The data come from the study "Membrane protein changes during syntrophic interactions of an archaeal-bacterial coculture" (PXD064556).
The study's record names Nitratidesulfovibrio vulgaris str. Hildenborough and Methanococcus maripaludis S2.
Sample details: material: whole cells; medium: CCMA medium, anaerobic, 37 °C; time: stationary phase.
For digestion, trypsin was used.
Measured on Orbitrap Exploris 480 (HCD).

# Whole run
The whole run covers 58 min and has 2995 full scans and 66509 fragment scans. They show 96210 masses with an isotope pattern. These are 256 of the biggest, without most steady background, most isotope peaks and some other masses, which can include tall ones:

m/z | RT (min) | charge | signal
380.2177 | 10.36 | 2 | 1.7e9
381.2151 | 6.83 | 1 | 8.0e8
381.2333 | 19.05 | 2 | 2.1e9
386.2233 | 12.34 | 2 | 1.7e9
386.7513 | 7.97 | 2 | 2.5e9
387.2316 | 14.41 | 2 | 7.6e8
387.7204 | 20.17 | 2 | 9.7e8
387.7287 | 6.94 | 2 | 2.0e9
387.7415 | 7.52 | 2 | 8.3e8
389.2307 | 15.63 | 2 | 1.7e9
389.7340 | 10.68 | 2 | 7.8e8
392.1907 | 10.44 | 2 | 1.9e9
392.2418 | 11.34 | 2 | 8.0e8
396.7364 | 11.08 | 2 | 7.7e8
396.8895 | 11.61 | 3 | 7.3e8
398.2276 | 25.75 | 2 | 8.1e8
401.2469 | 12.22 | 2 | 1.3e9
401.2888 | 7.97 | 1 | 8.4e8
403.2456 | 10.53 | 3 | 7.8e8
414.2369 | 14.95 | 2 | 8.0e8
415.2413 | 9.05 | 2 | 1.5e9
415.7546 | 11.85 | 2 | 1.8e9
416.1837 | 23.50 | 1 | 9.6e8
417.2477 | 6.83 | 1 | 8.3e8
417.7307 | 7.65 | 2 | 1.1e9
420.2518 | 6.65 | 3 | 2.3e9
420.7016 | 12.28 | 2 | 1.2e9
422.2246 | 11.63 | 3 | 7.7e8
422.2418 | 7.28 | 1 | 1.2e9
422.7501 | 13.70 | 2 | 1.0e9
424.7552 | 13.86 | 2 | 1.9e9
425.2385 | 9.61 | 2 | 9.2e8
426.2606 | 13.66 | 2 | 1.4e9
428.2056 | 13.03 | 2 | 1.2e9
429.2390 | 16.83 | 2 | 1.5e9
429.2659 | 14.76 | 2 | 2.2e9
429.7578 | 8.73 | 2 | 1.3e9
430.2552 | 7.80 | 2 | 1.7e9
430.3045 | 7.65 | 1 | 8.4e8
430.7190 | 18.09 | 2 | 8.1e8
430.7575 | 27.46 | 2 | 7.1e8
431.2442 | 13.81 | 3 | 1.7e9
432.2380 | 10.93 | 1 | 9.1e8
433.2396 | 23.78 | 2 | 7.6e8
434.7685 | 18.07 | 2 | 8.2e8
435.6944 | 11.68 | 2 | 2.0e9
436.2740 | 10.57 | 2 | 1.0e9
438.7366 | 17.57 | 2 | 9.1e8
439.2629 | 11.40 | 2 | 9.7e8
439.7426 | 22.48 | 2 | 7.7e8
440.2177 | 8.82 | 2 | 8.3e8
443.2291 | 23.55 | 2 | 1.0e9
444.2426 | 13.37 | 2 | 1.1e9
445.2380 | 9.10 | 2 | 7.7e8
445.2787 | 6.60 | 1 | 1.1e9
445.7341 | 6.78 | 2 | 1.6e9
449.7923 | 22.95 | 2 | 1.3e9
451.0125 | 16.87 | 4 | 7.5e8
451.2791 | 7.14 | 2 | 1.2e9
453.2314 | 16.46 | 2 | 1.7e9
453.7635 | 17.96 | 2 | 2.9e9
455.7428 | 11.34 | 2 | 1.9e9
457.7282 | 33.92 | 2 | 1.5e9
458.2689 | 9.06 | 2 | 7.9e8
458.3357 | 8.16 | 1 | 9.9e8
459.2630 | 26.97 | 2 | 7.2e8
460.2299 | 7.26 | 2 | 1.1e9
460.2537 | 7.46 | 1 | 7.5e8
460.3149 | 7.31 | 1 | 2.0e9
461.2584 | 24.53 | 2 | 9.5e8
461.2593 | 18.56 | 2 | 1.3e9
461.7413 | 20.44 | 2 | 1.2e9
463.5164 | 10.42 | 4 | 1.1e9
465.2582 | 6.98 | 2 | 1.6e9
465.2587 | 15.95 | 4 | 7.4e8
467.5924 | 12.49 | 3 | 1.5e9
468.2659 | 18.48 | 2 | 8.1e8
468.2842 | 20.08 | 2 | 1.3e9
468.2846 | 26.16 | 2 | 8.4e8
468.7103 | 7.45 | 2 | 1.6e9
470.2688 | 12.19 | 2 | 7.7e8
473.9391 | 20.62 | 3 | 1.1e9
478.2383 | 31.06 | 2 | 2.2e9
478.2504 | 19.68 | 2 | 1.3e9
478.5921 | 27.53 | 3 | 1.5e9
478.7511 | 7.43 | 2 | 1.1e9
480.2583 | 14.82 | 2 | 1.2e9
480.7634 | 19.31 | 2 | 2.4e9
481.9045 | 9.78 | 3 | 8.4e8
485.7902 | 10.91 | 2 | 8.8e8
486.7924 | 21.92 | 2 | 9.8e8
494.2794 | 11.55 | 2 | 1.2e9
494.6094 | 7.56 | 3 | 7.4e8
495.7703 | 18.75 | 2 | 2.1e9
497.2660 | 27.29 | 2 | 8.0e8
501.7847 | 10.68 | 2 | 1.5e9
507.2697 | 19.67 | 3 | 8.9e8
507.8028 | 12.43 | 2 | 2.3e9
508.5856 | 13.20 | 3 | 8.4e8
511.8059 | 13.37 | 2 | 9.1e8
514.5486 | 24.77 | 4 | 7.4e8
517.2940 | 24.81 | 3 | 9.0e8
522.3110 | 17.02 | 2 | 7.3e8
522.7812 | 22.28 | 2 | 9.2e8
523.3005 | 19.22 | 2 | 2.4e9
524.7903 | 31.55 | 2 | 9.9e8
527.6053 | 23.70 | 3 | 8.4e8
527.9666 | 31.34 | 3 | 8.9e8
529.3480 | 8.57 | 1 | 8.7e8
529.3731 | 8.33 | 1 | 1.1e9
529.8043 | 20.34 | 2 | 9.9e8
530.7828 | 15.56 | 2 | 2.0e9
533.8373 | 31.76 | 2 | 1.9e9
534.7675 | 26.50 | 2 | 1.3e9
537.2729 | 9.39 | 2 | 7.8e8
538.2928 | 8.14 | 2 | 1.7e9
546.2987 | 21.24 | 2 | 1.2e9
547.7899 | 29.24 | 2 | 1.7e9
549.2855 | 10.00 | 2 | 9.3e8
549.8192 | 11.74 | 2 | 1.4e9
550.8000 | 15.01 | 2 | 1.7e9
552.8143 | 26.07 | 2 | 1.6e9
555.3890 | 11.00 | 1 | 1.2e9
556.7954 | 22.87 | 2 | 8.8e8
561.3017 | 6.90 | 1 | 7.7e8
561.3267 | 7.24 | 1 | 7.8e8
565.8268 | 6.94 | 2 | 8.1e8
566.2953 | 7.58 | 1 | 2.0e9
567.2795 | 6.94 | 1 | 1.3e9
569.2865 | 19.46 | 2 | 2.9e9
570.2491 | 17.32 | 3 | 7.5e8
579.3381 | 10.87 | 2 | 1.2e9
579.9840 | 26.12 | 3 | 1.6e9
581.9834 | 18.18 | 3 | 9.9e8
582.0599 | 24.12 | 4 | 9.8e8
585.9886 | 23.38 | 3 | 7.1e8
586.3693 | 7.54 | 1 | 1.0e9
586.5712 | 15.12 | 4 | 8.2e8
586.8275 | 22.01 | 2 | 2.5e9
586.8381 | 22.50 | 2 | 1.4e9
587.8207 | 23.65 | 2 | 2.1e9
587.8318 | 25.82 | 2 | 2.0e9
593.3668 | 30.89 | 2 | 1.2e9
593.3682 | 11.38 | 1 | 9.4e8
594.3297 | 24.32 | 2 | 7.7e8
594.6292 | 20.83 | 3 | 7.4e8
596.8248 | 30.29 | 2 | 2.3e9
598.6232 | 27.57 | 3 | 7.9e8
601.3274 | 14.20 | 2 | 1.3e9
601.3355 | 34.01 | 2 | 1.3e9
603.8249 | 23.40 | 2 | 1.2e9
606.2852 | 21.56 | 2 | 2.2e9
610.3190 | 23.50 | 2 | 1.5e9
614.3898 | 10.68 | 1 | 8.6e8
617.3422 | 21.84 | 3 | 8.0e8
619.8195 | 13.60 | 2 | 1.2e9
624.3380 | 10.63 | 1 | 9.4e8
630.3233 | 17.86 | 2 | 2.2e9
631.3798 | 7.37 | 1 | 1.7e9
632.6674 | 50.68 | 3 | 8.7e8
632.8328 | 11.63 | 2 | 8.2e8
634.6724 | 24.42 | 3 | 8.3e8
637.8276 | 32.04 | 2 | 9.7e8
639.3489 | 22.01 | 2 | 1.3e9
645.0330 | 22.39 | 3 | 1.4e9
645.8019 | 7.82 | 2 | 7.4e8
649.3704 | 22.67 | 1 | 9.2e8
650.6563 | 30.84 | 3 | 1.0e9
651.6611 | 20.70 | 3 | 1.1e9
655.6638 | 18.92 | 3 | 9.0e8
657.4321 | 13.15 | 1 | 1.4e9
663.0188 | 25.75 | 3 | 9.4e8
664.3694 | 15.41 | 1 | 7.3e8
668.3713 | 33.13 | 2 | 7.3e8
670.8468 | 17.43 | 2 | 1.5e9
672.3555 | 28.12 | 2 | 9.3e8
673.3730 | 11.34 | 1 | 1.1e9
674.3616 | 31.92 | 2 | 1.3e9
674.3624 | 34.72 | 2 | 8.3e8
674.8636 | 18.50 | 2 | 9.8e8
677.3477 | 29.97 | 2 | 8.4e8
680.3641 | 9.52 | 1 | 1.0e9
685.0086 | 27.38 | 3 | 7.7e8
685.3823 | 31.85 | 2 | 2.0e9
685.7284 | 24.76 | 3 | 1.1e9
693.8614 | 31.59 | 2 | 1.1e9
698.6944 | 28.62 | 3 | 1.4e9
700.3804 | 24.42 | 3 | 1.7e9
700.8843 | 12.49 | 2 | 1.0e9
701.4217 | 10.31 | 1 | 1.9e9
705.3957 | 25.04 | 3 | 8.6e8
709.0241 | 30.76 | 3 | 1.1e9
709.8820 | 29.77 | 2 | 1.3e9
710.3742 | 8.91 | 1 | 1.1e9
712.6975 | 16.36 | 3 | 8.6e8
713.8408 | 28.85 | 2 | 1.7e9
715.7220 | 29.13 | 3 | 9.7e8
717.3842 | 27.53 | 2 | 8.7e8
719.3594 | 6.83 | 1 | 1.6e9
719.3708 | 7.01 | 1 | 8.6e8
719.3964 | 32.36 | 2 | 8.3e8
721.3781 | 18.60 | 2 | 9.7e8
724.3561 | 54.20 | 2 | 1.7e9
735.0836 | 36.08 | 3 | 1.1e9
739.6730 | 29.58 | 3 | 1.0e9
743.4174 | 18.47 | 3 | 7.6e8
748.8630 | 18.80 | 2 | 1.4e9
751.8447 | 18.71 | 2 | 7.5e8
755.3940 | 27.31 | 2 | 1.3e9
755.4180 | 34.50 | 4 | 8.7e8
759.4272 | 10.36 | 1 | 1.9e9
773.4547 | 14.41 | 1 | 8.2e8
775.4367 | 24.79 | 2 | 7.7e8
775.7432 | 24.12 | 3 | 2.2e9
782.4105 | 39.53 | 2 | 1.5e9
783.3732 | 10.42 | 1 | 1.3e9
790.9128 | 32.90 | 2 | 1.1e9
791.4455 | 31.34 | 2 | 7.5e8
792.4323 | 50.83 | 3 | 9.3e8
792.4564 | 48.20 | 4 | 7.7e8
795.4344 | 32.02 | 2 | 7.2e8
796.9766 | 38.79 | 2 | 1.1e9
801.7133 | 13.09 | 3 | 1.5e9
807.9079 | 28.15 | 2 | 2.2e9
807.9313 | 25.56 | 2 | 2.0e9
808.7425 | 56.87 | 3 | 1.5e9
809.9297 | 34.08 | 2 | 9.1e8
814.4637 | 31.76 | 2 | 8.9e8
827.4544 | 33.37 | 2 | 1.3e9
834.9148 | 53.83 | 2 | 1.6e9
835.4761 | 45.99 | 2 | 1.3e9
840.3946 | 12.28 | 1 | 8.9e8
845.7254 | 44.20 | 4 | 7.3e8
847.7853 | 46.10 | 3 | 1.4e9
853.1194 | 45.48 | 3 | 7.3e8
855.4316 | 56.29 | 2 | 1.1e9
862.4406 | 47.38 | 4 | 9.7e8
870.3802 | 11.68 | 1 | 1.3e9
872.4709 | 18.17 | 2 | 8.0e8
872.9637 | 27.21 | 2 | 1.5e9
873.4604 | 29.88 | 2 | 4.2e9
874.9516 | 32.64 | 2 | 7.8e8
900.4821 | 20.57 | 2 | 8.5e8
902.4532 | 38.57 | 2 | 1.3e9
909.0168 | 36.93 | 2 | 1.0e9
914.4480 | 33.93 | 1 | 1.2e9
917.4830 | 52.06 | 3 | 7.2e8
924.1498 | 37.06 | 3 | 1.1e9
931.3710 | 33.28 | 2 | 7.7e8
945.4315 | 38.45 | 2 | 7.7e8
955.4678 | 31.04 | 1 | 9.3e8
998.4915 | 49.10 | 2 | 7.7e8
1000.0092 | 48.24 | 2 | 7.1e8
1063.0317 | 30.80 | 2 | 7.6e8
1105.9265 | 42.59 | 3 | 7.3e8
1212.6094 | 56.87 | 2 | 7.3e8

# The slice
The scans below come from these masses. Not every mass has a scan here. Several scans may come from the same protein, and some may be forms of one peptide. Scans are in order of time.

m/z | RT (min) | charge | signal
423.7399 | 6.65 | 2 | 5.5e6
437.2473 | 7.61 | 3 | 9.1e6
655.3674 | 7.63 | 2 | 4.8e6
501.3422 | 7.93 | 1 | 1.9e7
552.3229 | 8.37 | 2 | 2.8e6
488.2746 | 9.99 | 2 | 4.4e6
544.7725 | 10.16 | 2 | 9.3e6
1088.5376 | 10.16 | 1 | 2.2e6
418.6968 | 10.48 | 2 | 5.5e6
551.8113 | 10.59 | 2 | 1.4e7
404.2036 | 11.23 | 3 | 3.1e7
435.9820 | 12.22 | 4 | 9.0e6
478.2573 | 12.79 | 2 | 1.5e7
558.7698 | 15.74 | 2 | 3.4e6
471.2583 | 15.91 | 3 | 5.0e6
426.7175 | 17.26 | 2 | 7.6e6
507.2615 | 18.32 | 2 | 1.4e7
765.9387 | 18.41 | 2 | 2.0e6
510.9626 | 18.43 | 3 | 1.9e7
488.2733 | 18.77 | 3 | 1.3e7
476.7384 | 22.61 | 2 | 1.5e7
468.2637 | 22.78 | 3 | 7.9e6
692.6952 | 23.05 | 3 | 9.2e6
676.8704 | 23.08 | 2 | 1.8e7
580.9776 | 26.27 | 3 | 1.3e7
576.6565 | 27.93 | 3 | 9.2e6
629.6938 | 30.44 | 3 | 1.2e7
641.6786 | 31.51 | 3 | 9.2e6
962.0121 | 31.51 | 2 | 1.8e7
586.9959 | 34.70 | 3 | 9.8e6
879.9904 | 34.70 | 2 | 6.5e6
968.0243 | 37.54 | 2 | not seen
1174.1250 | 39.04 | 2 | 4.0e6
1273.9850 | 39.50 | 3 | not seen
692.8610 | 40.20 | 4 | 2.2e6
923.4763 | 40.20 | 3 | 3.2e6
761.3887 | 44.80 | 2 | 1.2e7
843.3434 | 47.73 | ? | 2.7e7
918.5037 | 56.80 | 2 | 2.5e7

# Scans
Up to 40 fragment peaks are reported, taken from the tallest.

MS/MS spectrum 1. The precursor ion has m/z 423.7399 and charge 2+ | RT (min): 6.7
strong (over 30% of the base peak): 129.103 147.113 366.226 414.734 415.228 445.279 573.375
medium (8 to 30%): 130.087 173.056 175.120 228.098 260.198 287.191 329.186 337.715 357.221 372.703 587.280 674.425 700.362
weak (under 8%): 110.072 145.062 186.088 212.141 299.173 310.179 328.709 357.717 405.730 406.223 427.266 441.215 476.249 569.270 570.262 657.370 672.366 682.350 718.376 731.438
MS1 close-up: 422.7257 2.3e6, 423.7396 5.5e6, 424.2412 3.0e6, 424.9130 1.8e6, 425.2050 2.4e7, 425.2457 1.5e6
Plausible peptides:
1) DGTKGQLK	99%
Assigned peaks: 147.113 y1, 260.198 y2, 445.279 y4, 573.375 y5, 287.191 y5^2, 674.425 y6, 337.715 y6^2, 731.438 y7, 366.226 y7^2, 173.056 b2, 587.280 b6, 700.362 b7, 129.103 y1-18, 130.087 y1-17, 427.266 y4-18, 328.709 y6-18^2, 357.221 y7-18^2, 441.215 b5-18, 569.270 b6-18, 682.350 b7-18, 145.062 a2, 672.366 a7, 414.734 prec-18^2, 415.228 prec-17^2, 186.088 internal GQ, 299.173 internal GQL

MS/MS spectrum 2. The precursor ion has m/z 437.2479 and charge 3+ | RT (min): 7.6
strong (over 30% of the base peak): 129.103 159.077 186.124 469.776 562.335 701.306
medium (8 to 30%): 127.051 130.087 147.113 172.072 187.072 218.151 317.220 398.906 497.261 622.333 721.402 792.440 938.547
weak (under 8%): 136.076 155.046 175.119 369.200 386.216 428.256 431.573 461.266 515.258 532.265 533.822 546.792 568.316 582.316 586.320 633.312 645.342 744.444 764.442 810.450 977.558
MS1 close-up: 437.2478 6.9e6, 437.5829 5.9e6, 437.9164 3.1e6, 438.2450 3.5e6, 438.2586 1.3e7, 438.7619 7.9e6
Plausible peptides:
1) DAGKPVRPGDVAK	99%
Assigned peaks: 147.113 y1, 218.151 y2, 317.220 y3, 586.320 y6, 938.547 y9, 469.776 y9^2, 533.822 y10^2, 562.335 y11^2, 398.906 y12^3, 187.072 b2, 568.316 b6, 497.261 b10^2, 546.792 b11^2, 582.316 b12^2, 129.103 y1-18, 130.087 y1-17, 461.266 y9-17^2, 159.077 a2, 431.573 prec-17^3, 186.124 internal GK, 622.333 internal PVRPGD

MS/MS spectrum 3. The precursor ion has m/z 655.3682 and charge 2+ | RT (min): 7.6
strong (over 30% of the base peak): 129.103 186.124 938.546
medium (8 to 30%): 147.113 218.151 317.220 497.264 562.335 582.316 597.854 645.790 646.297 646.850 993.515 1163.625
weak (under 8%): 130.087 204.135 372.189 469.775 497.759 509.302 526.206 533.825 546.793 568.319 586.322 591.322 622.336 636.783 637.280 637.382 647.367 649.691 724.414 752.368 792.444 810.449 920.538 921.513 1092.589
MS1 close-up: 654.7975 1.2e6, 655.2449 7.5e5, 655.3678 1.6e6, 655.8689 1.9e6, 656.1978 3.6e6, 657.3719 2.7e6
The same neutral mass as scan 2, at another charge and at about the same time. Recurring here: that scan's y1, y2, y3, y6, y9, y9^2, y10^2 and y11^2.
Plausible peptides:
1) DAGKPVRPGDVAK	99%
Assigned peaks: 147.113 y1, 218.151 y2, 317.220 y3, 586.322 y6, 938.546 y9, 469.775 y9^2, 533.825 y10^2, 562.335 y11^2, 597.854 y12^2, 372.189 b4, 724.414 b7, 993.515 b10, 497.264 b10^2, 1092.589 b11, 546.793 b11^2, 1163.625 b12, 582.316 b12^2, 129.103 y1-18, 130.087 y1-17, 920.538 y9-18, 921.513 y9-17, 646.850 prec-17^2, 186.124 internal GK, 622.336 internal PVRPGD

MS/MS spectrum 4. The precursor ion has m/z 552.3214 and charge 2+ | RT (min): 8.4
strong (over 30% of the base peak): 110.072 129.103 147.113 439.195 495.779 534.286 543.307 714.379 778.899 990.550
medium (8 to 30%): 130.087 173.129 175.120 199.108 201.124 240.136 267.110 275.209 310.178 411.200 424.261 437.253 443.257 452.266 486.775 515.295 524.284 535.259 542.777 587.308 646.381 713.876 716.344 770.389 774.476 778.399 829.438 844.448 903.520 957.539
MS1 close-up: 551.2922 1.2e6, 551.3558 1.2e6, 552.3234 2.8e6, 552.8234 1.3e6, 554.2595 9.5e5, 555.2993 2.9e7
Plausible peptides:
1) ISEKELEKK	99%
Assigned peaks: 147.113 y1, 275.209 y2, 646.381 y5, 774.476 y6, 903.520 y7, 452.266 y7^2, 990.550 y8, 495.779 y8^2, 201.124 b2, 587.308 b5, 829.438 b7, 957.539 b8, 129.103 y1-18, 130.087 y1-17, 443.257 y7-18^2, 486.775 y8-18^2, 173.129 a2

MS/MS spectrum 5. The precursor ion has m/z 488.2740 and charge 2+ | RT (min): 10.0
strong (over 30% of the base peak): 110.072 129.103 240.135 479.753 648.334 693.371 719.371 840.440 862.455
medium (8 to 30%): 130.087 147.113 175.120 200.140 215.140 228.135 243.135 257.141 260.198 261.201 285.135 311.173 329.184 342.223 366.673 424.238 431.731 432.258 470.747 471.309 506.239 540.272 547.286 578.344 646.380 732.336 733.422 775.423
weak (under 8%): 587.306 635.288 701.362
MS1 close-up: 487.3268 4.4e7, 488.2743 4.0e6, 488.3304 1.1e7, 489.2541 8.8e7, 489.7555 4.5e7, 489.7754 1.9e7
Plausible peptides:
1) ISEEKELK	45%
2) ISEKELEK	40%
The fragments do not clearly separate these candidates.
Assigned peaks (first sequence): 147.113 y1, 260.198 y2, 646.380 y5, 775.423 y6, 862.455 y7, 431.731 y7^2, 587.306 b5, 129.103 y1-18, 130.087 y1-17

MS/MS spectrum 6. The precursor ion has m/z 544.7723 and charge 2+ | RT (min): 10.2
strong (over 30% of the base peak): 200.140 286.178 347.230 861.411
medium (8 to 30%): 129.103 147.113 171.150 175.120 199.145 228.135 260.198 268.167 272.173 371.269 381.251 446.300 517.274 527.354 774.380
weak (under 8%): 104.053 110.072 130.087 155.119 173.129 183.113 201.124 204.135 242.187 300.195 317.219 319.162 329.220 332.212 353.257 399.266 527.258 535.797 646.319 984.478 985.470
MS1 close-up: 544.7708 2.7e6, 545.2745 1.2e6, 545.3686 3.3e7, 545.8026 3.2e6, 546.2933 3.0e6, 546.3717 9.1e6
Plausible peptides:
1) NISQENVER	99%
Assigned peaks: 175.120 y1, 517.274 y4, 646.319 y5, 774.380 y6, 861.411 y7, 228.135 b2, 200.140 a2

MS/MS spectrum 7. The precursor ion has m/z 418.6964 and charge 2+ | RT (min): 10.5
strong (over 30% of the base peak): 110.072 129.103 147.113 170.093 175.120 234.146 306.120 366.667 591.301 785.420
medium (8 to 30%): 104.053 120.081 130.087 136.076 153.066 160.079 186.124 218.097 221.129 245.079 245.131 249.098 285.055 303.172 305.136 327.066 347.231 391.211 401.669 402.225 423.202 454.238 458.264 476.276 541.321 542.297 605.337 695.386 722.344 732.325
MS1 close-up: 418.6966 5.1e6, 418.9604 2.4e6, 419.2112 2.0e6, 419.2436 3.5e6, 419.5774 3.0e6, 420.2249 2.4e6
Plausible peptides:
1) NMDEISK	99%
Assigned peaks: 147.113 y1, 234.146 y2, 347.231 y3, 476.276 y4, 591.301 y5, 722.344 y6, 129.103 y1-18, 130.087 y1-17, 458.264 y4-18, 218.097 a2, 104.053 immonium M

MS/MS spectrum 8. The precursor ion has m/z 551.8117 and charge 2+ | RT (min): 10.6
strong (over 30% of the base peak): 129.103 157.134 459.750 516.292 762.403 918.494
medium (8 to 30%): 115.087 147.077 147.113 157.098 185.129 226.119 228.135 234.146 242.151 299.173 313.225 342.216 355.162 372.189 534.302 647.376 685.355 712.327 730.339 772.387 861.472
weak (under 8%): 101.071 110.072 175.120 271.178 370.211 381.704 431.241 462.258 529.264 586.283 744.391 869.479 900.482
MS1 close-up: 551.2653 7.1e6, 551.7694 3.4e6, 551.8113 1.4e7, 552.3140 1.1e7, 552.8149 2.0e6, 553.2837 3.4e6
Plausible peptides:
1) ALGVDGKEVSK	99%
Assigned peaks: 147.113 y1, 234.146 y2, 462.258 y4, 647.376 y6, 762.403 y7, 381.704 y7^2, 861.472 y8, 431.241 y8^2, 918.494 y9, 459.750 y9^2, 516.292 y10^2, 185.129 b2, 242.151 b3, 869.479 b9, 129.103 y1-18, 744.391 y7-18, 900.482 y9-18, 157.134 a2
Probably co-isolated: GVAAAGTDSPQAG, 2+, precursor 551.26. Ions: 147.077 y2, 157.098 b2, 228.135 b3, 299.173 b4, 370.211 b5, 372.189 y4, 730.339 b9

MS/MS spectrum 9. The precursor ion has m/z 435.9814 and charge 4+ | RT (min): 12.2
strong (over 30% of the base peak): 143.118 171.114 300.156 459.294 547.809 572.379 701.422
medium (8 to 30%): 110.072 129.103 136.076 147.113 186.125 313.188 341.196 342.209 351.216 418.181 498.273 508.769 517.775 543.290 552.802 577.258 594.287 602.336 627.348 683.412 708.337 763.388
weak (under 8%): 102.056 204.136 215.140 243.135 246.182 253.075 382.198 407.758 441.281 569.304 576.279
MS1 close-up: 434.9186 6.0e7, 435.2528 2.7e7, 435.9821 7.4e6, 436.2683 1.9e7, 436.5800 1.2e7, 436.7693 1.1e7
Plausible peptides:
1) SGGKTYIGGGFGNKELR	60%
Assigned peaks: 517.775 y10^2, 594.287 b6, 508.769 y10-18^2, 576.279 b6-18, 577.258 b6-17, 102.056 immonium E, 136.076 immonium Y
Probably co-isolated: GLELPSKK, 2+, precursor 436.27. Ions: 147.113 y1, 171.114 b2, 300.156 b3, 459.294 y4, 572.379 y5, 701.422 y6

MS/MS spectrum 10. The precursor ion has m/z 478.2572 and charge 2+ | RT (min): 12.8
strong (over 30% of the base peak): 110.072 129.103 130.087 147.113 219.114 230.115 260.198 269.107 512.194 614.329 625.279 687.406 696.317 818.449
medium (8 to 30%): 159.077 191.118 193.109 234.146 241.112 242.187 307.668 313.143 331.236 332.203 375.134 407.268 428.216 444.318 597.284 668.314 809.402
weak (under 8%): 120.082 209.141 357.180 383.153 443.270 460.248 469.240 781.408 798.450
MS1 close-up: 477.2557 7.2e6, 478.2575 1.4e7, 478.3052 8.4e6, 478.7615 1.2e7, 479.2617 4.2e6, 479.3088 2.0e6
Plausible peptides:
1) HMNEIALK	99%
Assigned peaks: 147.113 y1, 260.198 y2, 331.236 y3, 444.318 y4, 687.406 y6, 818.449 y7, 269.107 b2, 383.153 b3, 512.194 b4, 625.279 b5, 313.143 b5^2, 696.317 b6, 809.402 b7, 129.103 y1-18, 130.087 y1-17, 242.187 y2-18, 241.112 a2, 597.284 a5, 781.408 a7, 357.180 internal NEI, 375.134 internal MNE, 428.216 internal NEIA, 110.072 immonium H

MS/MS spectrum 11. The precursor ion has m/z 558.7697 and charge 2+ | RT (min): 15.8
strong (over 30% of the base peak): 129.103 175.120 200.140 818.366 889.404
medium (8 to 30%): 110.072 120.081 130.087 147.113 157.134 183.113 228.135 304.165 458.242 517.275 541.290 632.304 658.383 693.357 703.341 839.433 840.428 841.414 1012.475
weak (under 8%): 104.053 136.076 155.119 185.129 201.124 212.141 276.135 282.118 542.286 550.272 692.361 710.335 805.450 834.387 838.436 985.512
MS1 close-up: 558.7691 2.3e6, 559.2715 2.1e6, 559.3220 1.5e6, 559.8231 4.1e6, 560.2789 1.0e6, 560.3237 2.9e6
Plausible peptides:
1) NIADADLNDR	99%
Assigned peaks: 175.120 y1, 517.275 y4, 632.304 y5, 703.341 y6, 818.366 y7, 889.404 y8, 228.135 b2, 200.140 a2, 157.134 internal IA-28, 185.129 internal IA

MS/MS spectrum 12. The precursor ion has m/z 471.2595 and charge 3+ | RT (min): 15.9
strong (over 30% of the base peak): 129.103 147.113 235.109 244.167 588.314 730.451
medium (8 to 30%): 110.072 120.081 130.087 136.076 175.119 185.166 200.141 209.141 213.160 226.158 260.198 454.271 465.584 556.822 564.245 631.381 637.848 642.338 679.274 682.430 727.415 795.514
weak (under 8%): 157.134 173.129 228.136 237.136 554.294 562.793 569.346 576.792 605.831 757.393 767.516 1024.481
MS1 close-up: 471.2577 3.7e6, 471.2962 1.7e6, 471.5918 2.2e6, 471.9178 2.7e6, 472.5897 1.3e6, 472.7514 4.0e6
Plausible peptides:
1) KYDESRYPILK	90%
Assigned peaks: 147.113 y1, 260.198 y2, 642.338 y10^2, 576.792 b9^2, 129.103 y1-18, 130.087 y1-17, 465.584 prec-17^3, 136.076 immonium Y

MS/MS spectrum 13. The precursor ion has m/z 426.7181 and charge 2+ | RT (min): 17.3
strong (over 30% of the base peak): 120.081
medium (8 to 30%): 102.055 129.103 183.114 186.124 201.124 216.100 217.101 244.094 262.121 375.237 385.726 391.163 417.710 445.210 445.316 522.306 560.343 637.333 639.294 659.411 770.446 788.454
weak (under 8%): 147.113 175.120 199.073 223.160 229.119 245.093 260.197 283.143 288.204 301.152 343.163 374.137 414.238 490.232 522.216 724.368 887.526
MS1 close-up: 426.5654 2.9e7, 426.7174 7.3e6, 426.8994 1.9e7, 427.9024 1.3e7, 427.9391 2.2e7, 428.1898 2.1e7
Plausible peptides:
1) QSDFSIR	98%
Assigned peaks: 175.120 y1, 288.204 y2, 375.237 y3, 522.306 y4, 637.333 y5, 724.368 y6, 216.100 b2, 199.073 b2-17, 417.710 prec-18^2, 120.081 immonium F
Probably co-isolated: FNEVEVDGKLK, 3+, precursor 426.57. Ions: 147.113 y1, 260.197 y2, 262.121 b2, 391.163 b3, 445.316 y4, 490.232 b4, 560.343 y5, 659.411 y6, 788.454 y7, 887.526 y8

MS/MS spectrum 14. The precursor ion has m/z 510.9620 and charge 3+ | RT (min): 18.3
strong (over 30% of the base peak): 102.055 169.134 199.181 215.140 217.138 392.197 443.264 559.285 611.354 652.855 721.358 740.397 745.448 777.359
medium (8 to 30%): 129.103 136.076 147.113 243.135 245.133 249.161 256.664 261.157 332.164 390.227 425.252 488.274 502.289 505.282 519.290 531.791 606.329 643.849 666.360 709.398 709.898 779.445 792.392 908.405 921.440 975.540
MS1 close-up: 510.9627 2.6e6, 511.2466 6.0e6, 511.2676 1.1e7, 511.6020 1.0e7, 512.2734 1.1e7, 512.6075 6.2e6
Plausible peptides:
1) IIEISPAKDFNRK	90%
Assigned peaks: 147.113 y1, 975.540 y8, 488.274 y8^2, 531.791 y9^2, 652.855 y11^2, 709.398 y12^2, 129.103 y1-18, 643.849 y11-18^2, 199.181 a2, 505.282 prec-17^3, 102.055 immonium E, 709.898 y12^2+i
Probably co-isolated: LMSMPEASR, 2+, precursor 511.25. Ions: 245.133 b2, 332.164 b3, 559.285 y5, 777.359 y7, 908.405 y8

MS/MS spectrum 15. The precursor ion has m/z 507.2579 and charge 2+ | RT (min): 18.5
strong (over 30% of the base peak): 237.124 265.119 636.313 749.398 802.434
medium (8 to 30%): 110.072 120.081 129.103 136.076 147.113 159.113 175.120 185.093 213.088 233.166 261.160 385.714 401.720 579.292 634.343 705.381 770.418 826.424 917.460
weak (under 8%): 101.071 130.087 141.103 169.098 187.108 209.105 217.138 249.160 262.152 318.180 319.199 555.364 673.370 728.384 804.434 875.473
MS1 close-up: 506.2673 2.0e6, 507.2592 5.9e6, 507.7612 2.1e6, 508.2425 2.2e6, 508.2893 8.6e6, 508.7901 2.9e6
Plausible peptides:
1) TYIGGGFGNK	99%
Assigned peaks: 147.113 y1, 261.160 y2, 318.180 y3, 579.292 y6, 636.313 y7, 749.398 y8, 265.119 b2, 129.103 y1-18, 130.087 y1-17, 237.124 a2, 120.081 immonium F, 136.076 immonium Y

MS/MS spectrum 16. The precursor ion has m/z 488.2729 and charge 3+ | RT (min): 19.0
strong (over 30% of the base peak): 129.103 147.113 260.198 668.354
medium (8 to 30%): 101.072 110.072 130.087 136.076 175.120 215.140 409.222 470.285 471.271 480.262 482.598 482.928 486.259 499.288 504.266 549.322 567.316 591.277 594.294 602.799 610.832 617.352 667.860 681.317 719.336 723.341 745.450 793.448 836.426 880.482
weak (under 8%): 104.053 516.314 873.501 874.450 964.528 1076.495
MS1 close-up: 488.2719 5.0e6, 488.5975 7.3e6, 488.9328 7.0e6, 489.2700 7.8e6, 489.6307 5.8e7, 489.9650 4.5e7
Plausible peptides:
1) KGDVVKIENAFSR	99%
Assigned peaks: 175.120 y1, 409.222 y3, 480.262 y4, 594.294 y5, 723.341 y6, 836.426 y7, 964.528 y8, 667.860 y12^2, 499.288 b5, 482.598 prec-17^3
Probably co-isolated: KDSPYQKLEDLK, 3+, precursor 488.60. Ions: 147.113 y1, 260.198 y2, 504.266 y4, 591.277 b5, 617.352 y5, 719.336 b6, 745.450 y6

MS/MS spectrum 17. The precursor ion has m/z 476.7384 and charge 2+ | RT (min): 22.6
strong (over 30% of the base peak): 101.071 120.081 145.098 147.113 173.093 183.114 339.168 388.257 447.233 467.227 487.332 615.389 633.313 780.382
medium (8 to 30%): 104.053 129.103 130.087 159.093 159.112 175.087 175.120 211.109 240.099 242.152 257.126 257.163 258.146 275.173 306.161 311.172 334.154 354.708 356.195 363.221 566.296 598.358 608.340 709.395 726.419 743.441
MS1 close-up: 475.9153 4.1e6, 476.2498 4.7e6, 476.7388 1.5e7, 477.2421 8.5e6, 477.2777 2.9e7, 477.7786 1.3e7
Plausible peptides:
1) TAFWGTNR	99%
Assigned peaks: 175.120 y1, 447.233 y4, 633.313 y5, 780.382 y6, 173.093 b2, 145.098 a2, 120.081 immonium F, 159.093 immonium W

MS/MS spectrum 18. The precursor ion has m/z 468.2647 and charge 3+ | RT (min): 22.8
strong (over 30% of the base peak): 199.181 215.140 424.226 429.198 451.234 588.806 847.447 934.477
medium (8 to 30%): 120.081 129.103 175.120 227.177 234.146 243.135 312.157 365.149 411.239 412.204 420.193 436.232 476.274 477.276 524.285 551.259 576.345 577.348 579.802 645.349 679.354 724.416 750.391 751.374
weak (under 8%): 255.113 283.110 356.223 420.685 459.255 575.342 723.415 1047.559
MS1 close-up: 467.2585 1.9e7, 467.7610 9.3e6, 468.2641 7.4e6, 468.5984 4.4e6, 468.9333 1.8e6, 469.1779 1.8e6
Against scan 14, this peptide measures about 128.09 Da lighter. Shifted by that mass, divided by the ion's charge: scan 14's y8 to 847.447 (y7 here), y8^2 to 424.226 (y7^2 here), y11^2 to 588.806 (y10^2 here), y12^2 to 645.349 (y11^2 here).
Plausible peptides:
1) IIEISPAKDFNR	99%
Assigned peaks: 175.120 y1, 436.232 y3, 551.259 y4, 679.354 y5, 750.391 y6, 847.447 y7, 424.226 y7^2, 934.477 y8, 1047.559 y9, 524.285 y9^2, 588.806 y10^2, 645.349 y11^2, 227.177 b2, 356.223 b3, 579.802 y10-18^2, 199.181 a2, 215.140 internal IE-28, 243.135 internal IE, 120.081 immonium F

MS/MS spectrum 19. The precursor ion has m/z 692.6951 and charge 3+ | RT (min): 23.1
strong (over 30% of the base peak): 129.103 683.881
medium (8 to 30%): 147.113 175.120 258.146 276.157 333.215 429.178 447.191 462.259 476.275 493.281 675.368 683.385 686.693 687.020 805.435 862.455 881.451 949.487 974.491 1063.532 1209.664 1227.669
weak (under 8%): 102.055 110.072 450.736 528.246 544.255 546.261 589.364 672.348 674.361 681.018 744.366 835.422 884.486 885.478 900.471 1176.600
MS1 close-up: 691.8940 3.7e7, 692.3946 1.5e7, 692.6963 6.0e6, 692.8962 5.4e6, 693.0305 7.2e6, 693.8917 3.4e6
Plausible peptides:
1) KWNDKVELNSGSELSIEK	99%
Assigned peaks: 147.113 y1, 276.157 y2, 476.275 y4, 589.364 y5, 805.435 y7, 862.455 y8, 949.487 y9, 1063.532 y10, 881.451 y16^2, 974.491 y17^2, 544.255 b4, 672.348 b5, 900.471 b7, 450.736 b7^2, 744.366 b13^2, 129.103 y1-18, 258.146 y2-18, 835.422 b15-18^2, 686.693 prec-18^3, 687.020 prec-17^3, 102.055 immonium E

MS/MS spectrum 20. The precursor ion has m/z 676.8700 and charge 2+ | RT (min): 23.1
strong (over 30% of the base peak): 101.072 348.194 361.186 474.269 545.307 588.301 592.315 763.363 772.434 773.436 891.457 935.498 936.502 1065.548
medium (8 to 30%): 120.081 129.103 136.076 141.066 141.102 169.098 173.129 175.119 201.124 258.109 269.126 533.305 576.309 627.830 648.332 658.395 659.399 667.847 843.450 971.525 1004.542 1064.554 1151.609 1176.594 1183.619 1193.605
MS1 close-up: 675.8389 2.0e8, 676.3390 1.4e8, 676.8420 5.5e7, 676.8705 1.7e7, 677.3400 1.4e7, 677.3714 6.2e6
Plausible peptides:
1) SLFLKDDTGSIR via the M+1 peak	99%
Assigned peaks: 175.119 y1, 533.305 y5, 648.332 y6, 763.363 y7, 891.457 y8, 1004.542 y9, 1151.609 y10, 576.309 y10^2, 201.124 b2, 348.194 b3, 173.129 a2, 667.847 prec-17^2, 120.081 immonium F

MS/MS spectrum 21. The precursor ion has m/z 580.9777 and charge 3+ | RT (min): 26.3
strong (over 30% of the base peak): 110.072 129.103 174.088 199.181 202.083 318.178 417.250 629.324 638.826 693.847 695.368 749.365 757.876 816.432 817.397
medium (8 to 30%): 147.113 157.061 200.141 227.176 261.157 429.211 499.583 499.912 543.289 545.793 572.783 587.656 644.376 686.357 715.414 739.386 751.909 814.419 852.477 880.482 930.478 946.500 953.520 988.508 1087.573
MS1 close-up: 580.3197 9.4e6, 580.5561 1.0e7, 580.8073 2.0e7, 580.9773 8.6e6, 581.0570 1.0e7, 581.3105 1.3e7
Plausible peptides:
1) LLQELHSTMDRLER	90%
Assigned peaks: 417.250 y3, 572.783 y9^2, 629.324 y10^2, 693.847 y11^2, 757.876 y12^2, 814.419 y13^2, 227.176 b2, 749.365 y12-17^2, 199.181 a2, 110.072 immonium H
Probably co-isolated: NSNLMKEILGEHTHANIVGNK, 4+, precursor 580.56. Ions: 147.113 y1, 202.083 b2, 261.157 y2, 318.178 y3, 429.211 b4, 644.376 y6, 715.414 y7, 852.477 y8, 930.478 b8, 953.520 y9

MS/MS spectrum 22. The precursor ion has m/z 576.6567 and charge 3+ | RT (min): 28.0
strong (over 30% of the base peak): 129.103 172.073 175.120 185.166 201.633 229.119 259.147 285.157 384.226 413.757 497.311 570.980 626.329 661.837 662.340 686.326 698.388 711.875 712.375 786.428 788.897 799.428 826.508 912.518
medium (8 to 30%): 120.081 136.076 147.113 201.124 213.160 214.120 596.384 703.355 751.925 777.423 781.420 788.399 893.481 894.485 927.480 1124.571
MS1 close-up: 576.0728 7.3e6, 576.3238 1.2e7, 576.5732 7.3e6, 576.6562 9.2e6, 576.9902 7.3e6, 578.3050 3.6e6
Plausible peptides:
1) RVEALETLLADDARR	99%
Assigned peaks: 175.120 y1, 201.633 y3^2, 259.147 y4^2, 703.355 y6, 786.428 y14^2, 698.388 b6, 799.428 b7, 912.518 b8, 777.423 b14^2, 686.326 y6-17, 781.420 b7-18, 570.980 prec-17^3

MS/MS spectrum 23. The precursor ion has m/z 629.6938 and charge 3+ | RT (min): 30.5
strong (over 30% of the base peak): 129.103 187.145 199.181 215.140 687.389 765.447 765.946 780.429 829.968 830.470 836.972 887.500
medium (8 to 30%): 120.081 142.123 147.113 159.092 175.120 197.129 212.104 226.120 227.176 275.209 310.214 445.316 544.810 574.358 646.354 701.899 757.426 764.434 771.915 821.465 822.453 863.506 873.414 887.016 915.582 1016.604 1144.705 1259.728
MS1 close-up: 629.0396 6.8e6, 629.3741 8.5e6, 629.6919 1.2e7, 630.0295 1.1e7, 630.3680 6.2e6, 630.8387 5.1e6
Plausible peptides:
1) LTLWNDKTDLIEGLKK	99%
Assigned peaks: 147.113 y1, 275.209 y2, 445.316 y4, 574.358 y5, 1016.604 y9, 1144.705 y10, 1259.728 y11, 687.389 y12^2, 780.429 y13^2, 836.972 y14^2, 887.500 y15^2, 215.140 b2, 129.103 y1-18, 771.915 y13-17^2, 197.129 b2-18, 310.214 b3-18, 187.145 a2, 199.181 internal LI-28, 227.176 internal LI, 159.092 immonium W

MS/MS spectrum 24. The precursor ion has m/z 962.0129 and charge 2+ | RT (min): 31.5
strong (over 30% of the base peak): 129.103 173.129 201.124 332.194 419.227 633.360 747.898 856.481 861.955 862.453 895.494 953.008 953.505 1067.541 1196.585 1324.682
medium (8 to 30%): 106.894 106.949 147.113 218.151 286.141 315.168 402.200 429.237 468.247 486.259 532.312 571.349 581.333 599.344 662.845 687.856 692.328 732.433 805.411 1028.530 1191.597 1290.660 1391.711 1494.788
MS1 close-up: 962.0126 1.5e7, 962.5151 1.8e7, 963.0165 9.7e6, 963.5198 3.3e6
Plausible peptides:
1) SILDGLKEGDYVTISNAK	99%
Assigned peaks: 147.113 y1, 218.151 y2, 332.194 y3, 419.227 y4, 532.312 y5, 633.360 y6, 732.433 y7, 895.494 y8, 1067.541 y10, 1196.585 y11, 1324.682 y12, 662.845 y12^2, 1494.788 y14, 747.898 y14^2, 805.411 y15^2, 861.955 y16^2, 201.124 b2, 429.237 b4, 486.259 b5, 599.344 b6, 856.481 b8, 1028.530 b10, 1191.597 b11, 1290.660 b12, 1391.711 b13, 129.103 y1-18, 315.168 y3-17, 402.200 y4-17, 468.247 b5-18, 581.333 b6-18, 173.129 a2, 571.349 a6, 953.008 prec-18^2, 953.505 prec-17^2, 286.141 internal LDG, 862.453 y16^2+i

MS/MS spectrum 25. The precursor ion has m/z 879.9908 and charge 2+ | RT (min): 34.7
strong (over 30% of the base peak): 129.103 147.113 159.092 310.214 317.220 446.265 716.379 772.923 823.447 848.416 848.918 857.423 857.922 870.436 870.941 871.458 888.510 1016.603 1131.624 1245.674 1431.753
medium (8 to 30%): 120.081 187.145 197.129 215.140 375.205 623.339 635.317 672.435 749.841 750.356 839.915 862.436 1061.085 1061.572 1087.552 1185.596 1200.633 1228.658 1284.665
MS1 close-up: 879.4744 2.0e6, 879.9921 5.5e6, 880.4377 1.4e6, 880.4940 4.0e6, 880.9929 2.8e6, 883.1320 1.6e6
Compared with scan 23, the neutral mass is about 128.09 Da lighter. Recurring here: scan 23's b2 and y1. Moved by the same mass: scan 23's y4 to 317.220 (y3 here), y5 to 446.265 (y4 here), y9 to 888.510 (y8 here), y10 to 1016.603 (y9 here), y11 to 1131.624 (y10 here).
Plausible peptides:
1) LTLWNDKTDLIEGLK	99%
Assigned peaks: 147.113 y1, 317.220 y3, 446.265 y4, 672.435 y6, 888.510 y8, 1016.603 y9, 1131.624 y10, 1245.674 y11, 623.339 y11^2, 1431.753 y12, 716.379 y12^2, 772.923 y13^2, 823.447 y14^2, 215.140 b2, 1087.552 b9, 1200.633 b10, 129.103 y1-18, 1228.658 y11-17, 197.129 b2-18, 310.214 b3-18, 187.145 a2, 159.092 immonium W

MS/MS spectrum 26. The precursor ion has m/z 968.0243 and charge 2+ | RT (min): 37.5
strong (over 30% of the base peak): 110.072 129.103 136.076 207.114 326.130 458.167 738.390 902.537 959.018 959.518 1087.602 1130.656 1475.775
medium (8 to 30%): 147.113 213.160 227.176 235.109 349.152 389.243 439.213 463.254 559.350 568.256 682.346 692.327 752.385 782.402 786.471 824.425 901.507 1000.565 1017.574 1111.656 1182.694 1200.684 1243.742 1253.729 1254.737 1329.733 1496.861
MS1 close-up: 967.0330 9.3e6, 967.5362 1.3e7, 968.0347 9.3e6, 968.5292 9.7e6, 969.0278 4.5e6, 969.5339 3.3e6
Plausible peptides:
1) QGYSGLEISVDNIGIIEK	90%
Assigned peaks: 147.113 y1, 389.243 y3, 559.350 y5, 786.471 y7, 901.507 y8, 1000.565 y9, 1087.602 y10, 1200.684 y11, 1329.733 y12, 349.152 b3, 129.103 y1-18, 1182.694 y11-18, 959.018 prec-18^2, 136.076 immonium Y, 959.518 prec-18^2+i

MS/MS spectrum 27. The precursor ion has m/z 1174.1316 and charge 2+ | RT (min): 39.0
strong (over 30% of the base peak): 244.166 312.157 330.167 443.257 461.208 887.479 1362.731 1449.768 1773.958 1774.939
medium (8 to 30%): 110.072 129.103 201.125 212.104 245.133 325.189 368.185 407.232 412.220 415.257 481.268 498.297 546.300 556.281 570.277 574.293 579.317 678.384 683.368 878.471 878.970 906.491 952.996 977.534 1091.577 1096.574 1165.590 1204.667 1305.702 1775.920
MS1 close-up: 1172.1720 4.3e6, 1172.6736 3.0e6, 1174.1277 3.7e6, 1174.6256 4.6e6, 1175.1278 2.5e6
Plausible peptides:
1) ISELMPNLSGTINAEVVTAYPK	90%
Assigned peaks: 244.166 y2, 407.232 y3, 579.317 y5, 678.384 y6, 906.491 y8, 977.534 y9, 1091.577 y10, 1204.667 y11, 1305.702 y12, 1362.731 y13, 1449.768 y14, 1773.958 y17, 887.479 y17^2, 952.996 y18^2, 201.125 b2, 330.167 b3, 443.257 b4, 574.293 b5, 129.103 y1-18, 878.471 y17-18^2, 878.970 y17-17^2, 312.157 b3-18, 556.281 b5-18, 415.257 a4, 546.300 a5, 212.104 internal PN, 245.133 internal LM, 325.189 internal PNL, 412.220 internal PNLS, 461.208 internal SELM

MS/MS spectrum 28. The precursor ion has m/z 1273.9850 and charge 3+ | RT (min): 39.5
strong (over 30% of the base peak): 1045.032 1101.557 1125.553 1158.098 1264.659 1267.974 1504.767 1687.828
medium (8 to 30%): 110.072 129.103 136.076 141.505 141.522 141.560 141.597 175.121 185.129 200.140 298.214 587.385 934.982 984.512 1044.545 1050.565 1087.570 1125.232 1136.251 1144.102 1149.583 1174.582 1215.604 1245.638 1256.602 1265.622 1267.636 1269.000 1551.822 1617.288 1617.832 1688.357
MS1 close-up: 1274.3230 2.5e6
Plausible peptides:
1) NIADADLNDRIQIVQGDVHNIPIEDNYADLIVSR via the M+1 peak	90%
Assigned peaks: 175.121 y1, 587.385 y5, 1050.565 y9, 1504.767 y13, 1617.832 y14, 934.982 y16^2, 984.512 y17^2, 1551.822 b14, 1044.545 b19^2, 1101.557 b20^2, 1158.098 b21^2, 1125.553 y20-18^2, 1149.583 b21-17^2, 200.140 a2, 1267.636 prec-18^3, 1267.974 prec-17^3, 185.129 internal IA, 110.072 immonium H, 136.076 immonium Y

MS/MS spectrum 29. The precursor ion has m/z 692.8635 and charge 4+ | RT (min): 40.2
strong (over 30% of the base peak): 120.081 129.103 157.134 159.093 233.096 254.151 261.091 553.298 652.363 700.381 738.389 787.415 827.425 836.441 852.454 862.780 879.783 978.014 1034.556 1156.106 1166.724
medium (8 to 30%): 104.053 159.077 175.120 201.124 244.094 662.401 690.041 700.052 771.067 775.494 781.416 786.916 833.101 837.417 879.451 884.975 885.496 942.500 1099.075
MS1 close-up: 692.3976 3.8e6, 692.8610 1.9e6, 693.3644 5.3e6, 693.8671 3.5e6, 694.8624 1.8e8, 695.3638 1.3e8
Plausible peptides:
1) GTLWNELADFEVKKGDIAEVSGYVK	99%
Assigned peaks: 553.298 y5, 652.363 y6, 781.416 y7, 852.454 y8, 884.975 y16^2, 942.500 y17^2, 978.014 y18^2, 1034.556 y19^2, 690.041 y19^3, 1099.075 y20^2, 1156.106 y21^2, 771.067 y21^3, 833.101 y22^3, 159.077 b2, 129.103 y1-18, 254.151 b3-18, 244.094 internal NE, 120.081 immonium F, 159.093 immonium W

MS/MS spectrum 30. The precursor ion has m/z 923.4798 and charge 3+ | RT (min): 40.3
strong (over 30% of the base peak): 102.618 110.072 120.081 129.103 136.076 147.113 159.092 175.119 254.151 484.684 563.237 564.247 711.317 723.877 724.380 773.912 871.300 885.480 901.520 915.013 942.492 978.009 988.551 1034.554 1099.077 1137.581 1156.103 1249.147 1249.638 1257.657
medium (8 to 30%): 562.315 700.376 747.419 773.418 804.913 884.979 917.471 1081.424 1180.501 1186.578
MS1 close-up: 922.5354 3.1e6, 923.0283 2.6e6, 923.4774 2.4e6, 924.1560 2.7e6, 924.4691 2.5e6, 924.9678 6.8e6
The same neutral mass as scan 29, in a different charge state and at about the same time. Shared peaks include that scan's y16^2, y17^2, y18^2, y19^2, y20^2 and y21^2.
Plausible peptides:
1) GTLWNELADFEVKKGDIAEVSGYVK	90%
Assigned peaks: 147.113 y1, 1137.581 y11, 884.979 y16^2, 942.492 y17^2, 978.009 y18^2, 1034.554 y19^2, 1099.077 y20^2, 1156.103 y21^2, 1249.147 y22^2, 129.103 y1-18, 254.151 b3-18, 917.471 prec-18^3, 120.081 immonium F, 136.076 immonium Y, 159.092 immonium W, 885.480 y16^2+i, 1249.638 y22^2+i

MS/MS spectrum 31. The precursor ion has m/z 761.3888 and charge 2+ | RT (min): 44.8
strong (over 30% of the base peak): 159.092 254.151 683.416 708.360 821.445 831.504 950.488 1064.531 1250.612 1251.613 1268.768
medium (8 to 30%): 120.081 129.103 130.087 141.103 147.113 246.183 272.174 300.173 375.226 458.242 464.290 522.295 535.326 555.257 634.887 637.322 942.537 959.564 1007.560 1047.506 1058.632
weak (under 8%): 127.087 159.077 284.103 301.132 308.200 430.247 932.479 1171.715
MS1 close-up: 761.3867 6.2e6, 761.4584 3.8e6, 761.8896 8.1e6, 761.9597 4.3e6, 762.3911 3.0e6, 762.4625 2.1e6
Plausible peptides:
1) GTLWNELADFEVK	99%
Assigned peaks: 147.113 y1, 246.183 y2, 375.226 y3, 522.295 y4, 637.322 y5, 708.360 y6, 821.445 y7, 950.488 y8, 1064.531 y9, 1250.612 y10, 159.077 b2, 458.242 b4, 129.103 y1-18, 130.087 y1-17, 932.479 y8-18, 1047.506 y9-17, 254.151 b3-18, 555.257 b5-17, 430.247 a4, 300.173 internal LW, 301.132 internal WN, 120.081 immonium F, 159.092 immonium W, 1251.613 y10+i
Probably co-isolated: VGPPIVQPFIDLVK, 2+, precursor 761.46. Ions: 464.290 b5, 831.504 y7, 959.564 y8, 1058.632 y9, 1171.715 y10, 1268.768 y11

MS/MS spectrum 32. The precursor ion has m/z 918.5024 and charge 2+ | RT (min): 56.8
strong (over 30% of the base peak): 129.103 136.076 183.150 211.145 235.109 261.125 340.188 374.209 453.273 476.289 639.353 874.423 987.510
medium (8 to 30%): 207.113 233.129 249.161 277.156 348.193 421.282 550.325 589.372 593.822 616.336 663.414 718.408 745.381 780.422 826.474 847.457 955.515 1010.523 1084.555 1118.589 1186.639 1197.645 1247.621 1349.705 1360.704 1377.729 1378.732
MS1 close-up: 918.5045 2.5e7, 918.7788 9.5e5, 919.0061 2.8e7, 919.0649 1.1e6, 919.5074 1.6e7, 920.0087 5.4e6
Plausible peptides:
1) IYGNNVEKVTELSKNK	20%
2) IYGNNVEKVTEISKNK	20%
3) LYGNNVEKVTELSKNK	20%
These differ only by I and L, which have the same mass.
Assigned peaks (first sequence): 476.289 y4, 589.372 y5, 718.408 y6, 780.422 y14^2, 277.156 b2, 1118.589 b10, 1247.621 b11, 1360.704 b12, 129.103 y1-18, 249.161 a2, 136.076 immonium Y

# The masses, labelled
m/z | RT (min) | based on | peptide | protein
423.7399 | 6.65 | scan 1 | DGTKGQLK | rpa
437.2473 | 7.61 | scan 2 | DAGKPVRPGDVAK | Transcriptional regulator (Q72G37)
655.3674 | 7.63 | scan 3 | DAGKPVRPGDVAK | Transcriptional regulator (Q72G37)
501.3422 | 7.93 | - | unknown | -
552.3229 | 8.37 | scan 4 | ISEKELEKK | rpa
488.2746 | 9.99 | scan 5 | ISEEKELK (only a guess) | -
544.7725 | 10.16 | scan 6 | NISQENVER | SAM (And some other nucleotide) binding motif:Generic methyltransferase (Q6LY14)
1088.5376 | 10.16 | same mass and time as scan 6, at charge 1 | NISQENVER | SAM (And some other nucleotide) binding motif:Generic methyltransferase (Q6LY14)
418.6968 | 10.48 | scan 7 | NMDEISK | SAM (And some other nucleotide) binding motif:Generic methyltransferase (Q6LY14)
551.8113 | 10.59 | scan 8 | ALGVDGKEVSK | Transcriptional regulator (Q72G37)
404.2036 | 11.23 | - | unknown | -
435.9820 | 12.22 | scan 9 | SGGKTYIGGGFGNKELR (uncertain) | SAM (And some other nucleotide) binding motif:Generic methyltransferase (Q6LY14), if the peptide is right
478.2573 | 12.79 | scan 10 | HMNEIALK | SAM (And some other nucleotide) binding motif:Generic methyltransferase (Q6LY14)
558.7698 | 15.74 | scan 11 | NIADADLNDR | SAM (And some other nucleotide) binding motif:Generic methyltransferase (Q6LY14)
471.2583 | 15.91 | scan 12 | KYDESRYPILK | rpa
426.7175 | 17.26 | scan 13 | QSDFSIR | SAM (And some other nucleotide) binding motif:Generic methyltransferase (Q6LY14)
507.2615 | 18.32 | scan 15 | TYIGGGFGNK | SAM (And some other nucleotide) binding motif:Generic methyltransferase (Q6LY14)
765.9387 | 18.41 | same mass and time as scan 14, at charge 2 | IIEISPAKDFNRK | rpa
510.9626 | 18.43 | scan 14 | IIEISPAKDFNRK | rpa
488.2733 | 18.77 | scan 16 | KGDVVKIENAFSR | rpa
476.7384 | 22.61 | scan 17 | TAFWGTNR | rpa
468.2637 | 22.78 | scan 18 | IIEISPAKDFNR | rpa
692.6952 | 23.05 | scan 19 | KWNDKVELNSGSELSIEK | rpa
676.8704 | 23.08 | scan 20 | SLFLKDDTGSIR via the M+1 peak | rpa
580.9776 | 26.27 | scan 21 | LLQELHSTMDRLER | Phage shock protein B (Q726W9)
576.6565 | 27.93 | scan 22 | RVEALETLLADDARR | Phage shock protein B (Q726W9)
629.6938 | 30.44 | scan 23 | LTLWNDKTDLIEGLKK | rpa
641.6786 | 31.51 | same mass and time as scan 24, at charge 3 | SILDGLKEGDYVTISNAK | rpa
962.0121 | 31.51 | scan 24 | SILDGLKEGDYVTISNAK | rpa
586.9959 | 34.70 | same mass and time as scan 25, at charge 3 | LTLWNDKTDLIEGLK | rpa
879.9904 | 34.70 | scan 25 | LTLWNDKTDLIEGLK | rpa
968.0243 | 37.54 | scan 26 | QGYSGLEISVDNIGIIEK | rpa
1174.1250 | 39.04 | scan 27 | ISELMPNLSGTINAEVVTAYPK | rpa
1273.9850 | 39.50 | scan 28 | NIADADLNDRIQIVQGDVHNIPIEDNYADLIVSR via the M+1 peak | SAM (And some other nucleotide) binding motif:Generic methyltransferase (Q6LY14)
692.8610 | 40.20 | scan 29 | GTLWNELADFEVKKGDIAEVSGYVK | rpa
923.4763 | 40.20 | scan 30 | GTLWNELADFEVKKGDIAEVSGYVK | rpa
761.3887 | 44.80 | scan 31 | GTLWNELADFEVK | rpa
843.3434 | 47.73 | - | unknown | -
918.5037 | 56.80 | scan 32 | IYGNNVEKVTELSKNK (only a guess) | a variant or close relative of rpa, if the peptide is right

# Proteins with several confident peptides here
- Scans 1, 4, 12, 14, 16, 17, 18, 19, 20, 23, 24, 25, 26, 27, 29, 30 and 31: 16 peptides of Replication protein A (rpa, Q6LYF9, Methanococcus maripaludis). These scans cover residues 14-22, 80-92, 113-158, 161-171, 176-197, 204-266 and 328-353 of its 642 residues. Scan 32 may belong here too.
- Scans 2, 3 and 8: 2 peptides of Transcriptional regulator (DVU_0024, Q72G37, Nitratidesulfovibrio vulgaris). These scans cover residues 11-34 of its 56 residues.
- Scans 6, 7, 10, 11, 13, 15 and 28: 7 peptides of SAM (And some other nucleotide) binding motif:Generic methyltransferase (MMP1179, Q6LY14, Methanococcus maripaludis). These scans cover residues 15-21, 63-69, 76-117, 143-152 and 176-184 of its 218 residues. Scan 9 may belong here too.
- Scans 21 and 22: 2 peptides of Phage shock protein B (DVU_2987, Q726W9, Nitratidesulfovibrio vulgaris). These scans cover residues 60-88 of its 99 residues.